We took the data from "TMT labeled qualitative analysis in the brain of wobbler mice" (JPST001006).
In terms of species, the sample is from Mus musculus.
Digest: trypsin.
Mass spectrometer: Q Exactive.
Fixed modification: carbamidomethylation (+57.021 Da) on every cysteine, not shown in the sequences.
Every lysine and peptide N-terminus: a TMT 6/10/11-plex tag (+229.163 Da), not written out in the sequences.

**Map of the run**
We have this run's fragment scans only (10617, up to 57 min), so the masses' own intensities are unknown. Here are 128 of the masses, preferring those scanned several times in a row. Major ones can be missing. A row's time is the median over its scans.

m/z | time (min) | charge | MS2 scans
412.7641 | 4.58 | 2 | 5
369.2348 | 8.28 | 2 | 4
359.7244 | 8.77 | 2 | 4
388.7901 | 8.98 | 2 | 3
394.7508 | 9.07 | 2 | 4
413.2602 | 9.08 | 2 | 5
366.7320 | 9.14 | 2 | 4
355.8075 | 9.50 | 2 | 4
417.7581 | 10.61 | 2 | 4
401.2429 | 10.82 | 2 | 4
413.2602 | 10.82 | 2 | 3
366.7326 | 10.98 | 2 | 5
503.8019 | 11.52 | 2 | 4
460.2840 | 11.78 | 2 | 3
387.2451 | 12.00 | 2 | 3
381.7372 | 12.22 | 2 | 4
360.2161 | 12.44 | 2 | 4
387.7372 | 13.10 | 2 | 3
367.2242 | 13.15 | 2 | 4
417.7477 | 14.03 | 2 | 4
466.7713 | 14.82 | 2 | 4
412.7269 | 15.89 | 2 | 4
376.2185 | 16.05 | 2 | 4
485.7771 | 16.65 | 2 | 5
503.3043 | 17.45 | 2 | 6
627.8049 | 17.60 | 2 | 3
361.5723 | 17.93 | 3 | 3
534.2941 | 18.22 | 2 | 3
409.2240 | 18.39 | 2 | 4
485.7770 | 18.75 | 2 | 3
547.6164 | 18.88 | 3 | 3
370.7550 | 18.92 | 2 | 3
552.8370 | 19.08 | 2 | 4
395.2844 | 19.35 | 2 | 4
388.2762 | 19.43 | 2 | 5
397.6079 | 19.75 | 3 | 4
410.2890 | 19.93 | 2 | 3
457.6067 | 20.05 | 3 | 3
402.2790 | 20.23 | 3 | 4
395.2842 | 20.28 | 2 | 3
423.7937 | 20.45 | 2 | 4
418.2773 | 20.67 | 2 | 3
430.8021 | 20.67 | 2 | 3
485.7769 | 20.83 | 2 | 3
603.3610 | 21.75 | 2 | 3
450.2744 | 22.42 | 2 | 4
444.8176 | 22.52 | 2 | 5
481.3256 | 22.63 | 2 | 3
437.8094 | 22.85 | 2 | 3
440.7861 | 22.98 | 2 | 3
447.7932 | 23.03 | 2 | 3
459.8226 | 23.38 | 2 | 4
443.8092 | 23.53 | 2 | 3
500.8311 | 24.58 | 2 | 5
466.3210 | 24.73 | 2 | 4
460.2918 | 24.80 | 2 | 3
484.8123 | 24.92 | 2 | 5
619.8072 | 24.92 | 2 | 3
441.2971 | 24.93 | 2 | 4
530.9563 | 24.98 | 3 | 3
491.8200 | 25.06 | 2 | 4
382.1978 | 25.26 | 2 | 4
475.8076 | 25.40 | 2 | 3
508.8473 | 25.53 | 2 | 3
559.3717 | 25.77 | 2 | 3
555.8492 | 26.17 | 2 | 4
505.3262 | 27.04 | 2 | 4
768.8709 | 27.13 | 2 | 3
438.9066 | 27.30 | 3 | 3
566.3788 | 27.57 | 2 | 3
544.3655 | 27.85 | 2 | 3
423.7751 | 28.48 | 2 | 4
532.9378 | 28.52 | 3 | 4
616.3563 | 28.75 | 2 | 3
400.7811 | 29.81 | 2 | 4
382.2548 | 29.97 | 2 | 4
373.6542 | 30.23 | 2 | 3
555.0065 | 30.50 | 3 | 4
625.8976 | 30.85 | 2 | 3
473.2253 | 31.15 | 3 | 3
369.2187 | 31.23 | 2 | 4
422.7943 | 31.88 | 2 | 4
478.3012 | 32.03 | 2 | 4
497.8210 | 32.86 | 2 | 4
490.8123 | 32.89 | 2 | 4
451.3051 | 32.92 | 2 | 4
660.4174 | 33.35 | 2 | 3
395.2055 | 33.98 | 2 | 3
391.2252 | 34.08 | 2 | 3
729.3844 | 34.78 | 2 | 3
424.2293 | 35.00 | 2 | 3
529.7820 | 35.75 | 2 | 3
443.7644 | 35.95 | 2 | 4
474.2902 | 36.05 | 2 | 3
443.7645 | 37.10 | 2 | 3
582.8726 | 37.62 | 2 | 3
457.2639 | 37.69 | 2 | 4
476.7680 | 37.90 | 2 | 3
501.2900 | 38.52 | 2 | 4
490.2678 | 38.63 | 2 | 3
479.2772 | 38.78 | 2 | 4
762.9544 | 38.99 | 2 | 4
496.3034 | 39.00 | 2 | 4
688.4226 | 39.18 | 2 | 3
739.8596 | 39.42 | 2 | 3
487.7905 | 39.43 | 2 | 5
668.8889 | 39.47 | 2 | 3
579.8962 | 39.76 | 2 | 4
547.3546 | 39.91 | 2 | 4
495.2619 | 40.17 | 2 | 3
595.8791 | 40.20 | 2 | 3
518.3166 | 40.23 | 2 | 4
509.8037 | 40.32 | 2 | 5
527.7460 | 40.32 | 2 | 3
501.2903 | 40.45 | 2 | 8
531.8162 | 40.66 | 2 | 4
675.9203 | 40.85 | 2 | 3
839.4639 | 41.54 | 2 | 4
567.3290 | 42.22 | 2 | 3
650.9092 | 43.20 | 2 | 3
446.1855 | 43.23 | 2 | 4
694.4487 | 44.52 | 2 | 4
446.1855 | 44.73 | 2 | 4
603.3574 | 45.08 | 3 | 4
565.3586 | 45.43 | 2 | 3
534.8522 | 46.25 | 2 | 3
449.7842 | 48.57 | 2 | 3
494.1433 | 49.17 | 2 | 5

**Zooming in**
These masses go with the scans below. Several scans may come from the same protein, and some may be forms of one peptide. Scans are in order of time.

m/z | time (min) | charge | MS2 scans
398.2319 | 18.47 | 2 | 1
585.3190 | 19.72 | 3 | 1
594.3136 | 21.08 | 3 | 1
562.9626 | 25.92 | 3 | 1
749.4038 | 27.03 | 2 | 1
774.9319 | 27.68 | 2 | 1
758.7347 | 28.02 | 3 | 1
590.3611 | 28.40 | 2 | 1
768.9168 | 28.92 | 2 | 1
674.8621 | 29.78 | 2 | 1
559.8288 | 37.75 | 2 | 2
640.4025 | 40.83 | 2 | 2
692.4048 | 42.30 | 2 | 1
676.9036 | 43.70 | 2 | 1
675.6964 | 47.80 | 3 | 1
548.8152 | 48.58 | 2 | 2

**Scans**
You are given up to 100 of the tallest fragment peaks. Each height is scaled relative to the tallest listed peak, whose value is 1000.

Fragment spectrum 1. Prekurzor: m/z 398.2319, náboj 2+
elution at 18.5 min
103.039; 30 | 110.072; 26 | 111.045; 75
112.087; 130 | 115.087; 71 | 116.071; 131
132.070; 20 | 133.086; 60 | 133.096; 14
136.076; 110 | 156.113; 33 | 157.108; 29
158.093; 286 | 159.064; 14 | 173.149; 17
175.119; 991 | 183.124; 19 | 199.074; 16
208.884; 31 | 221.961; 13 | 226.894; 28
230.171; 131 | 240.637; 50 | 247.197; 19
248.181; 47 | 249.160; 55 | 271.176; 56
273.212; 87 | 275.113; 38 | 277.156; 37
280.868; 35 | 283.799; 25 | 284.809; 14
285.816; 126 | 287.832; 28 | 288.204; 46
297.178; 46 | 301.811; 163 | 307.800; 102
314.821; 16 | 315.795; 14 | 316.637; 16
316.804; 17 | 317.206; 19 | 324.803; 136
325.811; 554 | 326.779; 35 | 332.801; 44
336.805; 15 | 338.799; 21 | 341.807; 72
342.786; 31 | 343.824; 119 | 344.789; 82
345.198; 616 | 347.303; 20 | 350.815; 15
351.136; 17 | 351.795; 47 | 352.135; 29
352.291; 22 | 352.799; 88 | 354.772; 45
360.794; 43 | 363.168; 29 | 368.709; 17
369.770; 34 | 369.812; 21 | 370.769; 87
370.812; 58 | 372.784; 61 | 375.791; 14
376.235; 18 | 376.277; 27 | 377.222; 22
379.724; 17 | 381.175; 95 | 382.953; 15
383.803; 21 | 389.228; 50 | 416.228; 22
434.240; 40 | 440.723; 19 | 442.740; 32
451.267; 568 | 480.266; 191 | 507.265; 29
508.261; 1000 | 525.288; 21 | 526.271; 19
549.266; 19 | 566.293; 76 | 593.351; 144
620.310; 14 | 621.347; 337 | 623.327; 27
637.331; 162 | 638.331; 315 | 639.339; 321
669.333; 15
Fragment assignments: no ion series assigned
Putative peptide: unassigned

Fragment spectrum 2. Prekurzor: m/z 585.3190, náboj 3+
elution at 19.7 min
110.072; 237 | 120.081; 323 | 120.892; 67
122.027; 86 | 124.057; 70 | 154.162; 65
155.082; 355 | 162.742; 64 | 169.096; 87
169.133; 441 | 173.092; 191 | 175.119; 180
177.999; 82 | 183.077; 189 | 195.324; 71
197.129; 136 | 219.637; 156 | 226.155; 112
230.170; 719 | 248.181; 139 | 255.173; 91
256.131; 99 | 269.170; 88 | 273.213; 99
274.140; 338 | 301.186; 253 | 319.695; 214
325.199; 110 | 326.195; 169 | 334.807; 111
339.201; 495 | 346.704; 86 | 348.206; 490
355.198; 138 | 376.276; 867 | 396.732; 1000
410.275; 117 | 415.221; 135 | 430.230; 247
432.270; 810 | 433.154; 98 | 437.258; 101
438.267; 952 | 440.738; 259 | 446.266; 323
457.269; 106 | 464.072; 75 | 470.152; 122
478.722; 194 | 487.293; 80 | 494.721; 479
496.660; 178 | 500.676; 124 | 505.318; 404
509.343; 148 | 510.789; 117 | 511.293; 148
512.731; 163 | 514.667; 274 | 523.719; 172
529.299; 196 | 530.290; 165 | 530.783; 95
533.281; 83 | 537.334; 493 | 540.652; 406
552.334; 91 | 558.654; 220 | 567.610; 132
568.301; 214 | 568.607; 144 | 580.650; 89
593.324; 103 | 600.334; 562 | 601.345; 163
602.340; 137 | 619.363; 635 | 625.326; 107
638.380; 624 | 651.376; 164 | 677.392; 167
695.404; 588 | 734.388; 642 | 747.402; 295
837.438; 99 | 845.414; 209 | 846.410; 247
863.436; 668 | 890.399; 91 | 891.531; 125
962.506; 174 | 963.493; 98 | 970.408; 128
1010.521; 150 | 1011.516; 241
Fragment assignments:
mz,ion
396.732,b6++
438.267,b2
376.276,y1
230.170,intact tag
863.436,y5
734.388,y4
619.363,y3
638.380,b4
695.404,b5
339.201,b5-H2O++
537.334,b3
348.206,b5++
169.133,internal-PV-CO
505.318,y2
155.082,internal-GP
446.266,b7++
846.410,y5-NH3
110.072,immonium H
319.695,b4++
568.301,b9++
845.414,y5-H2O
962.506,y6
677.392,b5-H2O
601.345,y3-H2O
219.637,b2++
509.343,a3
511.293,b8++ isotope
355.198,internal-VTGP
602.340,y3-NH3
197.129,internal-PV
891.531,b7
510.789,b8++
410.275,a2
625.326,b10++
437.258,b7-H2O++
273.213,a1
256.131,internal-TGP
269.170,b3++
Putative peptide: AHVTGPVEDNEK - 99%
Protein: Plexin-A1 (Plxna1, P70206)

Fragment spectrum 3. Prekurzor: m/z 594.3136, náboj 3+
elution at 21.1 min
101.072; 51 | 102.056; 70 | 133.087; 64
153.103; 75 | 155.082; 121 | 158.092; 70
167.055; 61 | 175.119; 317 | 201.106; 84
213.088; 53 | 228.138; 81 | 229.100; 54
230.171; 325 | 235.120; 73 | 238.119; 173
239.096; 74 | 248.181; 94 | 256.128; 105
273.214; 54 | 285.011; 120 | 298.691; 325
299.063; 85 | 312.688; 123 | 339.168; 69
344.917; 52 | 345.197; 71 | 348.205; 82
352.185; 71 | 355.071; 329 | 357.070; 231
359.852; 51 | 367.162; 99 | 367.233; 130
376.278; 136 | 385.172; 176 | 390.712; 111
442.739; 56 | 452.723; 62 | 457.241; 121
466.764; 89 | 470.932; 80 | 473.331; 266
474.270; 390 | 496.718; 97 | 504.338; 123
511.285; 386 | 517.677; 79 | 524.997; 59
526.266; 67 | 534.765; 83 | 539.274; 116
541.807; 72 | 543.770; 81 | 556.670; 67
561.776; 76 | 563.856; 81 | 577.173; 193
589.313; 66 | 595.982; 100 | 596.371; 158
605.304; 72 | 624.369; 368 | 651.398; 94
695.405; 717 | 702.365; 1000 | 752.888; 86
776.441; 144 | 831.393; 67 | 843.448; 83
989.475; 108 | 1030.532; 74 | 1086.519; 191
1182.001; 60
Fragment assignments:
mz,ion
702.365,y6
695.405,b5
474.270,y4
511.285,b3
624.369,b4
230.171,intact tag
175.119,y1
1086.519,y10
385.172,internal-PGTE
238.119,internal-PGT-H2O
596.371,a4
367.233,b1
312.688,b4++
155.082,internal-PG
457.241,y4-NH3
989.475,y9
256.128,internal-PGT
466.764,b8-H2O++
201.106,internal-PM-CO
534.765,y10-H2O++
348.205,b5++
543.770,y10++
605.304,y5
102.056,immonium E
158.092,y1-NH3
831.393,y7
229.100,internal-PM
Putative peptide: HSGIAPGTEPMPTTR - 99%
Protein: Cullin-9 (Cul9, Q80TT8)

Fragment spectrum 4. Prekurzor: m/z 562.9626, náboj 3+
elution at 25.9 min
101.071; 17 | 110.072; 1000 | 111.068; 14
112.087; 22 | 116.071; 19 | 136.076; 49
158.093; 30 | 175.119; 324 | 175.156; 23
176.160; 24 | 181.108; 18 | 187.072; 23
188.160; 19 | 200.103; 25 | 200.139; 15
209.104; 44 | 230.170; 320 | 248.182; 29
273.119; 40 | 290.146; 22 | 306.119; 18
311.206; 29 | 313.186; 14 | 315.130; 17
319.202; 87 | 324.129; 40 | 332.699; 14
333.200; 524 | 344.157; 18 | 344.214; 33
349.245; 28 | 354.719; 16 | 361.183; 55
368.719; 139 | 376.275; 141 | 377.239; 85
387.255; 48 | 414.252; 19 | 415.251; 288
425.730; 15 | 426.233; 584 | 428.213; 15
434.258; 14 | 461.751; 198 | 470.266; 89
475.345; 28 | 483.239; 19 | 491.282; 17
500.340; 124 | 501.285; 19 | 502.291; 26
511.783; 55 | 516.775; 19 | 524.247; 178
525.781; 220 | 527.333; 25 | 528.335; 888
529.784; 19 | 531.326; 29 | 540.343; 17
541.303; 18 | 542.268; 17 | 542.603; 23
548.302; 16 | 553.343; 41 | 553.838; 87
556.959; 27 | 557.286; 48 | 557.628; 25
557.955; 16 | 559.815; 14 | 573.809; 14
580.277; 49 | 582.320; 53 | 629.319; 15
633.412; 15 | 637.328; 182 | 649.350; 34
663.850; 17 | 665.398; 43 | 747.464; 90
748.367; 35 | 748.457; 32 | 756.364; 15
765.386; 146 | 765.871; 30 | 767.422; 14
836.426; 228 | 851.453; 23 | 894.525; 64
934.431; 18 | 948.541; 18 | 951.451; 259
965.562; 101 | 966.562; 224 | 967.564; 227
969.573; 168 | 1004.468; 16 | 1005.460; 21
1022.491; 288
Fragment assignments:
mz,ion
110.072,immonium H
528.335,b4
426.233,b7++
333.200,b5++
175.119,y1
230.170,intact tag
1022.491,y9
415.251,b3
951.451,y8
836.426,y7
525.781,b9++
461.751,b8++
637.328,y5
524.247,y4
765.386,y6
368.719,b6++
500.340,a4
361.183,y3
582.320,b10++
580.277,y10++
136.076,immonium Y
557.286,parent-NH3+++
387.255,a3
209.104,internal-HA
665.398,b5
273.119,y2-NH3
324.129,internal-HAD
748.367,y6-NH3
344.214,b2
158.093,y1-NH3
556.959,parent-H2O+++
200.103,internal-AQ
851.453,b7
187.072,internal-AD
112.087,immonium R-NH3
290.146,y2
1005.460,y9-NH3
516.775,b9-H2O++
934.431,y8-NH3
344.157,y3-NH3
181.108,internal-HA-CO
663.850,b11++
315.130,internal-DAQ
101.071,immonium Q
428.213,internal-DAQL
313.186,internal-AQL
573.809,b10-NH3++
Putative peptide: GGALHADAQLYADR - 99%
Protein: Calcium-dependent secretion activator 2 (Cadps2, Q8BYR5)

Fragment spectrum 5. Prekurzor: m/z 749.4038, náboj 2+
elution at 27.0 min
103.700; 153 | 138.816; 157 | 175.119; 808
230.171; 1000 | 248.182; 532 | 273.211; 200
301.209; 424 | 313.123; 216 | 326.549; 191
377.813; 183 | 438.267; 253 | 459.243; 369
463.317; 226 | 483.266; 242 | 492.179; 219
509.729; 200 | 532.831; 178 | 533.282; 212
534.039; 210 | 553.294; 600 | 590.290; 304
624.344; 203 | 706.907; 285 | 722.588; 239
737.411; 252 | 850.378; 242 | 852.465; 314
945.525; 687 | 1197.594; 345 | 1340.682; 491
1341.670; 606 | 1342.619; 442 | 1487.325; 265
Fragment assignments:
mz,ion
230.171,intact tag
175.119,y1
945.525,y8
553.294,b3
301.209,b1
1197.594,y10
590.290,y10-H2O++
438.267,b2
737.411,b5
483.266,b7++
533.282,y4
273.211,a1
Putative peptide: AHDALVEVCVR - 99%
Protein: Plexin-A1 (Plxna1, P70206)

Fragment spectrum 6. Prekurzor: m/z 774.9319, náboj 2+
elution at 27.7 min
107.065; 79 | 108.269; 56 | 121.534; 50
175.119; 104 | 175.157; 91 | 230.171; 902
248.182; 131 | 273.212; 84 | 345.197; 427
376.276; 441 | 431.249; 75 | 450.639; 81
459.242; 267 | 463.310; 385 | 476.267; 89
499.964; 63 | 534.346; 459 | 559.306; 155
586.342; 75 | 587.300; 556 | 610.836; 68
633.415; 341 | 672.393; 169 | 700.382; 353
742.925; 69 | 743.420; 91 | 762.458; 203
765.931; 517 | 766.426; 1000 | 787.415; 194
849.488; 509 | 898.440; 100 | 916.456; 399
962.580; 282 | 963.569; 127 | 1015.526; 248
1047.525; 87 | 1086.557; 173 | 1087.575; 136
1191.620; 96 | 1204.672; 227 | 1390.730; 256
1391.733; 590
Fragment assignments:
mz,ion
766.426,parent-NH3++
230.171,intact tag
587.300,b3
765.931,parent-H2O++
849.488,y6
534.346,y3
376.276,y1
345.197,b1
916.456,b6
463.310,y2
700.382,b4
633.415,y4
962.580,y7
459.242,b2
1015.526,b7
1204.672,y9
762.458,y5
787.415,b5
1086.557,b8
672.393,a4
559.306,a3
898.440,b6-H2O
431.249,a2
Putative peptide: DNQLSEVASK - 99%
Protein: EG331392 protein (Gm5124, B2RQA0)

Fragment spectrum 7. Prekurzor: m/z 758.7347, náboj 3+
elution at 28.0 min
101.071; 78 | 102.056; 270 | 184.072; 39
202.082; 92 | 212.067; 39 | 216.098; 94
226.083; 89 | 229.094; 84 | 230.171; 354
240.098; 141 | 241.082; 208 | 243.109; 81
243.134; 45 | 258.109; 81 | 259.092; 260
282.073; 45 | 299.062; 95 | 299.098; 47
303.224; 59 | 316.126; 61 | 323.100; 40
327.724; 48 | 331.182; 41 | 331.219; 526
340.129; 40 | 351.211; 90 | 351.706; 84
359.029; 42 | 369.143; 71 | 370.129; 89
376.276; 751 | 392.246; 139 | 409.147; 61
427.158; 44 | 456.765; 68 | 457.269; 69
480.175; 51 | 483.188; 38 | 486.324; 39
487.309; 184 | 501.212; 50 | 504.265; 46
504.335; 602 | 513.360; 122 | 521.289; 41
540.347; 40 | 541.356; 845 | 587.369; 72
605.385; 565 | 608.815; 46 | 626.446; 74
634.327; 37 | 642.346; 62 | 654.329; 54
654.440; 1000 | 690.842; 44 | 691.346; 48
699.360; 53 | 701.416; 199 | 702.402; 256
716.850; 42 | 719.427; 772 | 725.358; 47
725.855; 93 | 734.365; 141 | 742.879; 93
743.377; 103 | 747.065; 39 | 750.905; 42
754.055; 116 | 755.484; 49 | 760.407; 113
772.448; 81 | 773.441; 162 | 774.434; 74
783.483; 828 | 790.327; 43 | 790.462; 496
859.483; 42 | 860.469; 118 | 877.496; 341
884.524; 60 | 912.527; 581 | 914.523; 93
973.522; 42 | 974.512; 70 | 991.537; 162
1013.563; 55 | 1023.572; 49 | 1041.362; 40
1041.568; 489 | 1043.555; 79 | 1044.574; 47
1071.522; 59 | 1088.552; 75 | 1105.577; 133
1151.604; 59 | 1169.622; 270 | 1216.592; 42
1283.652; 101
Fragment assignments:
mz,ion
654.440,b4
541.356,b3
783.483,b5
719.427,y4
376.276,y1
504.335,y2
912.527,b6
605.385,y3
331.219,b1
790.462,y5
1041.568,b7
230.171,intact tag
877.496,y6
102.056,immonium E
1169.622,b8
259.092,internal-EE
702.402,y4-NH3
241.082,internal-EE-H2O
701.416,y4-H2O
487.309,y2-NH3
773.441,y5-NH3
991.537,y7
240.098,internal-EQ-H2O
1105.577,y8
513.360,a3
860.469,y6-NH3
216.098,internal-NT
202.082,internal-NS
351.211,y4-H2O++
351.706,y4-NH3++
229.094,internal-NN
243.109,internal-QN
772.448,y5-H2O
258.109,internal-EQ
101.071,immonium Q
1088.552,y8-NH3
626.446,a4
587.369,y3-H2O
974.512,y7-NH3
316.126,internal-NNS
884.524,a6
303.224,a1
755.484,a5
608.815,y9-NH3++
243.134,internal-IE
859.483,y6-H2O
973.522,y7-H2O
486.324,y2-H2O
184.072,internal-NS-H2O
Putative peptide: TPIIEEEQNNSANTQK - 99%
Protein: Oxidation resistance protein 1 (Oxr1, Q4KMM3)

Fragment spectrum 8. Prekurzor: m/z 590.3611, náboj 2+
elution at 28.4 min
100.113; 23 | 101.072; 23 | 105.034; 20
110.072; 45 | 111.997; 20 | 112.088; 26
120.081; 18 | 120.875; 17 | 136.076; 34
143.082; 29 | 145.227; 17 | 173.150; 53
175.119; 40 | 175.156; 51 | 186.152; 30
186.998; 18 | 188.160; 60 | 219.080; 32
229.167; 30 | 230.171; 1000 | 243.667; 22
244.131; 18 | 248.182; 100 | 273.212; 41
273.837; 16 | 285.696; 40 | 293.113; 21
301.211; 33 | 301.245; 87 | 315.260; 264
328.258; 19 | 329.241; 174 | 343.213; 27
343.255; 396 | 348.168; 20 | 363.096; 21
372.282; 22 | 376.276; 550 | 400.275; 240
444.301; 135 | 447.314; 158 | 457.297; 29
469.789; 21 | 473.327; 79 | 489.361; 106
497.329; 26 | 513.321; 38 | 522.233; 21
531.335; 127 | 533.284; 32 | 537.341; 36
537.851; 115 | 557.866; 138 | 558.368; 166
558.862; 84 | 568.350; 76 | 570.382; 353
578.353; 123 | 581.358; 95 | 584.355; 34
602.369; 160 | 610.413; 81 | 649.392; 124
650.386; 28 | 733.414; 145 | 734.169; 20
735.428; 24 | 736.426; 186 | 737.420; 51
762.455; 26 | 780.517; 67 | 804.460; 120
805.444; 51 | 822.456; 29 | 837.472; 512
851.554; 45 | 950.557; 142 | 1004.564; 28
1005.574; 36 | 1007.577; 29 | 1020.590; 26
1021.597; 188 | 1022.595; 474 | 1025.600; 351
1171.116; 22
Fragment assignments:
mz,ion
230.171,intact tag
376.276,y1
837.472,y6
343.255,b1
315.260,a1
736.426,y5
602.369,b4
447.314,y2
733.414,b5
444.301,b2
531.335,b3
649.392,y4
578.353,y3
581.358,parent-H2O++
513.321,b3-H2O
Putative peptide: ITSAMAK - 99%
Protein: Intermembrane lipid transfer protein VPS13A (Vps13a, Q5H8C4)
Probably co-isolated: VAPIPPK, 2+, precursor 590.40. Ions: b2 400.275, y2 473.327, b3 497.329, y3 570.382, b4 610.413, y5 780.517, y6 851.554

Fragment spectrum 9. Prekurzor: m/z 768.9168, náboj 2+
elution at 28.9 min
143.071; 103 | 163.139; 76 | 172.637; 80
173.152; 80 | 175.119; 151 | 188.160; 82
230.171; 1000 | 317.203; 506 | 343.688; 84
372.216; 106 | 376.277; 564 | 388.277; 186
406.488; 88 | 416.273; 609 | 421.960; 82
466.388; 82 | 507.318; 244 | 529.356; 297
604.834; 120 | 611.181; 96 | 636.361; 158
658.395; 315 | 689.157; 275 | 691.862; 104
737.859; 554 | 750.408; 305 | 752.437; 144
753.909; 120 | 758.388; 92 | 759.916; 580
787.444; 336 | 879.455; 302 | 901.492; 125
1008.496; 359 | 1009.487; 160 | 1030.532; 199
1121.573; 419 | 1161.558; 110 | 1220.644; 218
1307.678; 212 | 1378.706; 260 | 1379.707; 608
Fragment assignments:
mz,ion
230.171,intact tag
416.273,b2
759.916,parent-H2O++
376.277,y1
317.203,b1
1121.573,y7
1008.496,y6
787.444,b5
658.395,b4
750.408,y4
879.455,y5
529.356,b3
507.318,y2
1220.644,y8
1030.532,b7
388.277,a2
636.361,y3
901.492,b6
1161.558,b8
Putative peptide: SVIEENEMK - 99%
Protein: Excitatory amino acid transporter 1 (Slc1a3, P56564)

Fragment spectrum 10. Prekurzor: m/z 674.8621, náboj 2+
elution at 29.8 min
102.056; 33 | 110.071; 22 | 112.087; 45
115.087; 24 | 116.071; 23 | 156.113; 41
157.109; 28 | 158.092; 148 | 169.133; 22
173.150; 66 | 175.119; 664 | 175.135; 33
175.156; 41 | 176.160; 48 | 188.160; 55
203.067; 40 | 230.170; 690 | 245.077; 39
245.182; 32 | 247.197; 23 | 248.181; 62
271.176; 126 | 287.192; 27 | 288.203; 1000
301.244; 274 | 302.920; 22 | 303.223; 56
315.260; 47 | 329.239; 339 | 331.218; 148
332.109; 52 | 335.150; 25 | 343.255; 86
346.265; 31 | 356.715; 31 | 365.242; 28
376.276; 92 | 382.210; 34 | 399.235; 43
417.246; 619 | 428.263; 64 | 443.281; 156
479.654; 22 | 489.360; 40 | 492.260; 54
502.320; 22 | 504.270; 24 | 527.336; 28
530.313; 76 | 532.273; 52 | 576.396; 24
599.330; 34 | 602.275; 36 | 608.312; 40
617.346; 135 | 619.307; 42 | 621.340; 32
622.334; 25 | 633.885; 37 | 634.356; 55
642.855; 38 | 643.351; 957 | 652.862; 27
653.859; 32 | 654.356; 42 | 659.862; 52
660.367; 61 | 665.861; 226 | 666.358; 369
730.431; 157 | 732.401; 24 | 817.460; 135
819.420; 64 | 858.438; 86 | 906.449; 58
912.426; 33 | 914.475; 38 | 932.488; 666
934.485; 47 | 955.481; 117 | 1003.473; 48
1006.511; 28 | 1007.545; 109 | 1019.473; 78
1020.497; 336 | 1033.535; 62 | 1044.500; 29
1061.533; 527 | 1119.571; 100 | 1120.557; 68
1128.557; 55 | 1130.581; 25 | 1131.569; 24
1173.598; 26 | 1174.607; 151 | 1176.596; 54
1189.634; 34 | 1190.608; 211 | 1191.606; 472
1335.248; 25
Fragment assignments:
mz,ion
288.203,y2
230.170,intact tag
932.488,b7
175.119,y1
417.246,y3
1061.533,b8
666.358,parent-NH3++
329.239,b1
1020.497,y9
301.244,a1
665.861,parent-H2O++
730.431,b5
443.281,b2
1174.607,b9
158.092,y1-NH3
817.460,b6
617.346,b4
271.176,y2-NH3
530.313,b3
819.420,y7
1033.535,a8
906.449,y8
332.109,internal-SDE
532.273,y4
1003.473,y9-NH3
112.087,immonium R-NH3
399.235,y3-H2O
619.307,y5
203.067,internal-SD
245.077,internal-DE
914.475,b7-H2O
602.275,y5-NH3
599.330,b4-H2O
102.056,immonium E
1044.500,b8-NH3
157.109,y1-H2O
502.320,a3
Putative peptide: VNSSLSDELR - 99%
Protein: ARF GTPase-activating protein GIT1 (Git1, Q68FF6)

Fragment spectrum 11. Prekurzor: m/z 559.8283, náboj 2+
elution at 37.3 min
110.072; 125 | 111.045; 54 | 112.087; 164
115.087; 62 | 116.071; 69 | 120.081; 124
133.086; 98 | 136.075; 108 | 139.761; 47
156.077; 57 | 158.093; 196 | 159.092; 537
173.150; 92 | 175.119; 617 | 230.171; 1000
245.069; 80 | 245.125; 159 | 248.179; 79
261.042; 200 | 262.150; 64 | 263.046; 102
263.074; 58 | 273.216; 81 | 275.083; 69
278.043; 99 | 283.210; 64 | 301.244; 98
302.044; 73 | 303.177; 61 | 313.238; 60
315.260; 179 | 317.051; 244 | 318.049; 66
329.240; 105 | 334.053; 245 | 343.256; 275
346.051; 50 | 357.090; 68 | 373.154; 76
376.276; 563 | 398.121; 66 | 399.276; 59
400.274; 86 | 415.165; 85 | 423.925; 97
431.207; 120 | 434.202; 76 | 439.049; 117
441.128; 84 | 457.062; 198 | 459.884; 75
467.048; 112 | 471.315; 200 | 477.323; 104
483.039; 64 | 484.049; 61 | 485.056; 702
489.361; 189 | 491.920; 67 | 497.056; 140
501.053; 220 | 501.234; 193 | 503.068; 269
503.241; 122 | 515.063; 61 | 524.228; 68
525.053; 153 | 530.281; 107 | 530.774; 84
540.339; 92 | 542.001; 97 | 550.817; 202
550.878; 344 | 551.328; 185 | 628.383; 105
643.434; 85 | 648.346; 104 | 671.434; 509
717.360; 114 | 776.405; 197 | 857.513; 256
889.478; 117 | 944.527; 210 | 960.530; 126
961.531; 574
Fragment assignments:
mz,ion
230.171,intact tag
175.119,y1
159.092,immonium W
671.434,b4
343.256,b1
857.513,b5
944.527,b6
550.817,parent-H2O++
471.315,b2
776.405,y6
158.093,y1-NH3
315.260,a1
112.087,immonium R-NH3
245.125,y2-NH3
431.207,y3-NH3
648.346,y5
540.339,b3-H2O
643.434,a4
262.150,y2
Putative peptide: IQSIWSR - 85%; alternatively something else - 15%
Protein: Histone deacetylase (Hdac9, A0A1B0GSQ5) (or a close relative)

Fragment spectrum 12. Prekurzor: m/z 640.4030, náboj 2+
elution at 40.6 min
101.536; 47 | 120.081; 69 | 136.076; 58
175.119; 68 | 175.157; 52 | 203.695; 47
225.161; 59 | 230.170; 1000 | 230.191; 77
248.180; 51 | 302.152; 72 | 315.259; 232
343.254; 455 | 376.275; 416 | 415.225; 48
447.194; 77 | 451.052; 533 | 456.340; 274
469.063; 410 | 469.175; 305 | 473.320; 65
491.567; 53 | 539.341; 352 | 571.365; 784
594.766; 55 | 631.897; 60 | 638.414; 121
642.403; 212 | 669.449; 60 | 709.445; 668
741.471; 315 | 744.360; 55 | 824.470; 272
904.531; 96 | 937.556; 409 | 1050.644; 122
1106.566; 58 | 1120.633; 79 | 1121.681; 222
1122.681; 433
Fragment assignments:
mz,ion
230.170,intact tag
571.365,b3
709.445,y4
343.254,b1
376.275,y1
937.556,y6
539.341,y2
741.471,b5
456.340,b2
824.470,y5
315.259,a1
642.403,b4
638.414,y3
904.531,b6
631.897,parent-NH3++
136.076,immonium Y
Putative peptide: LLDAVYK - 50%; alternatively ILDAVYK - 50%
Mass alone cannot separate the I and L versions.
Protein: Plexin-A1 (Plxna1, P70206) (or a close relative)

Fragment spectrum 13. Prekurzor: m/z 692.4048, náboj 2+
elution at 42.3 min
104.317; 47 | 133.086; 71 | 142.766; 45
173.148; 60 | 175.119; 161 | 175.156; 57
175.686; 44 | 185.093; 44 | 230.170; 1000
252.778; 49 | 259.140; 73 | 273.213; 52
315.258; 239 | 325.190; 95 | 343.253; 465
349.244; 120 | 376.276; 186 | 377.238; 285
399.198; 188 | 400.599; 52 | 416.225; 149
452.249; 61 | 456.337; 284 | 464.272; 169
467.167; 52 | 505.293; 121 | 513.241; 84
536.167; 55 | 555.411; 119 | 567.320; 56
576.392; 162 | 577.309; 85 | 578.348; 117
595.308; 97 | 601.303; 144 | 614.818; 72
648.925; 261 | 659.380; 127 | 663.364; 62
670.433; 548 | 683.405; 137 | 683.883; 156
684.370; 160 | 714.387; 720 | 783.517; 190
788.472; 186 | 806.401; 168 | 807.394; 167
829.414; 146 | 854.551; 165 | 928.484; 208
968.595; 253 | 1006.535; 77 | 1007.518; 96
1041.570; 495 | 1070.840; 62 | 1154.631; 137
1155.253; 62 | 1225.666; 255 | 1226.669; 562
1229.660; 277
Fragment assignments:
mz,ion
230.170,intact tag
714.387,y7
670.433,b4
1041.570,y10
343.253,b1
456.337,b2
968.595,b7
315.258,a1
928.484,y9
783.517,b5
399.198,y4-NH3
854.551,b6
175.119,y1
416.225,y4
829.414,y8
601.303,y6
683.405,parent-H2O++
555.411,b3
513.241,y5-NH3
185.093,internal-PS
Putative peptide: ILVDLANPSGR - 90%
Protein: Plexin-A1 (Plxna1, P70206)

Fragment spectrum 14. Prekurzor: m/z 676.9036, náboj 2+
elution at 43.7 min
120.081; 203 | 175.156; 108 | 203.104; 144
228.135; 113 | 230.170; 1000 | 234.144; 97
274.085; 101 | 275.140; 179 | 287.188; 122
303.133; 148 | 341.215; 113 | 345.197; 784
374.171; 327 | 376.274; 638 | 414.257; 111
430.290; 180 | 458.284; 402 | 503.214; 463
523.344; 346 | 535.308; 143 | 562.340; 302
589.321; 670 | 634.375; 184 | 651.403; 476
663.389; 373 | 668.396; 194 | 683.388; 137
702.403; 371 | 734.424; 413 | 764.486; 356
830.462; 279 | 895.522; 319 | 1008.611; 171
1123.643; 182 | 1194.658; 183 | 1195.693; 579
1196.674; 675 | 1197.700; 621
Fragment assignments:
mz,ion
230.170,intact tag
345.197,b1
589.321,b3
376.274,y1
651.403,y3
458.284,b2
702.403,b4
764.486,y4
523.344,y2
895.522,y5
830.462,b5
120.081,immonium F
668.396,parent-NH3++
634.375,y3-NH3
430.290,a2
1008.611,y6
Putative peptide: DIMIQFK - 99%
Protein: Cullin-4B (Cul4b, A2A432)

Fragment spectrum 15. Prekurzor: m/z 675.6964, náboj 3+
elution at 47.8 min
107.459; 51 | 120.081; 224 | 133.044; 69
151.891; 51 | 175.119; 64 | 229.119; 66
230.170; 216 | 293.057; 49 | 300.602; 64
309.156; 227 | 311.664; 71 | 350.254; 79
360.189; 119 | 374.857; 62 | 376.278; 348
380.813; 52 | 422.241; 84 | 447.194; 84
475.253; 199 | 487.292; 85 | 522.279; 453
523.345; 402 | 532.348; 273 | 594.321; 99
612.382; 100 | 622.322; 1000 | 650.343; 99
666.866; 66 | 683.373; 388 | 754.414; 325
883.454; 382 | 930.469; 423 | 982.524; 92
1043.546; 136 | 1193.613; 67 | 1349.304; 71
Fragment assignments:
mz,ion
622.322,b3
930.469,b6
523.345,y2
683.373,y3
883.454,y5
376.278,y1
754.414,y4
309.156,internal-PPN
120.081,immonium F
230.170,intact tag
475.253,b2
1043.546,b7
594.321,a3
982.524,y6
422.241,internal-PPNL
133.044,immonium C(cam)
229.119,internal-VE
Putative peptide: NMFPPNLVEACFK - 99%
Protein: Excitatory amino acid transporter 1 (Slc1a3, P56564) (or a close relative)

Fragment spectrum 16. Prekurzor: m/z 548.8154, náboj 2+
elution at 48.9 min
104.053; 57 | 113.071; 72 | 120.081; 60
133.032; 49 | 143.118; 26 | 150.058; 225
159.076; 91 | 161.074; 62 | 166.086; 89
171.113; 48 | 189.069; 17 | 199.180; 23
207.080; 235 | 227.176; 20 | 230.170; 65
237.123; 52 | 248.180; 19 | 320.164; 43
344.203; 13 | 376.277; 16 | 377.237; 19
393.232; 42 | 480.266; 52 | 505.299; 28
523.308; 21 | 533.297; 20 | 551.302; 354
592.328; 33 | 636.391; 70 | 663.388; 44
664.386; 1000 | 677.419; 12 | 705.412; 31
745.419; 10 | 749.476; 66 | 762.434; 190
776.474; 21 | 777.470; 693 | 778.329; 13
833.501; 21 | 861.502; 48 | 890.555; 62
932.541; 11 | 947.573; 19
Fragment assignments:
mz,ion
664.386,b4
777.470,b5
551.302,b3
207.080,y2
150.058,y1
159.076,internal-SA
636.391,a4
749.476,a5
230.170,intact tag
890.555,b6
104.053,immonium M
480.266,b2
171.113,internal-IG
320.164,y3
393.232,b1
143.118,internal-IG-CO
199.180,internal-LI-CO
523.308,a3
533.297,b3-H2O
227.176,internal-LI
947.573,b7
189.069,y2-H2O
Putative peptide: YSALIIGM - 99%
Protein: ATP synthase F(0) complex subunit e, mitochondrial (Atp5me, Q06185)

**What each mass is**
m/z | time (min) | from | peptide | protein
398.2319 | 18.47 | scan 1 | unlabelled | -
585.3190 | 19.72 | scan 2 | AHVTGPVEDNEK | Plxna1
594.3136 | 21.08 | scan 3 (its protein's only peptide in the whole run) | HSGIAPGTEPMPTTR | Cul9 (rests on one peptide)
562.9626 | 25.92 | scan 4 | GGALHADAQLYADR | Cadps2
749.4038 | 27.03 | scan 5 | AHDALVEVCVR | Plxna1
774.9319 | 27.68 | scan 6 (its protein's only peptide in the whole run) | DNQLSEVASK | EG331392 protein (B2RQA0) (rests on one peptide)
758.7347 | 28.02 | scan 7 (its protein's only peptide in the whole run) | TPIIEEEQNNSANTQK | Oxr1 (rests on one peptide)
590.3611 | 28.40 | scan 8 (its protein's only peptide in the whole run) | ITSAMAK | Vps13a (rests on one peptide)
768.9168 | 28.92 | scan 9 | SVIEENEMK | Slc1a3
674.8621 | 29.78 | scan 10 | VNSSLSDELR | Git1
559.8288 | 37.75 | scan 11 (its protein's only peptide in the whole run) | IQSIWSR | Hdac9 (or a close relative) (rests on one peptide)
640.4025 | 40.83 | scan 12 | LLDAVYK (I or L uncertain) | Plxna1 (or a close relative)
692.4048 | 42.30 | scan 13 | ILVDLANPSGR | Plxna1
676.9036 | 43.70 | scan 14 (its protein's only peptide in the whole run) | DIMIQFK | Cul4b (rests on one peptide)
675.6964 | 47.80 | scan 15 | NMFPPNLVEACFK | Slc1a3 (or a close relative)
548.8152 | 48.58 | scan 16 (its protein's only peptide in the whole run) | YSALIIGM | Atp5me (rests on one peptide)

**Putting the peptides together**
- Scans 2, 5, 12 and 13: 4 peptides of Plexin-A1 (Plxna1, P70206). These scans cover residues 81-92, 458-468, 930-940 and 1533-1539 of its 1894 residues. 1 of the peptides could also come from a close relative.
- Scans 9 and 15: 2 peptides of Excitatory amino acid transporter 1 (Slc1a3, P56564). These scans cover residues 176-188 and 512-520 of its 543 residues. 1 of the peptides could also come from a close relative.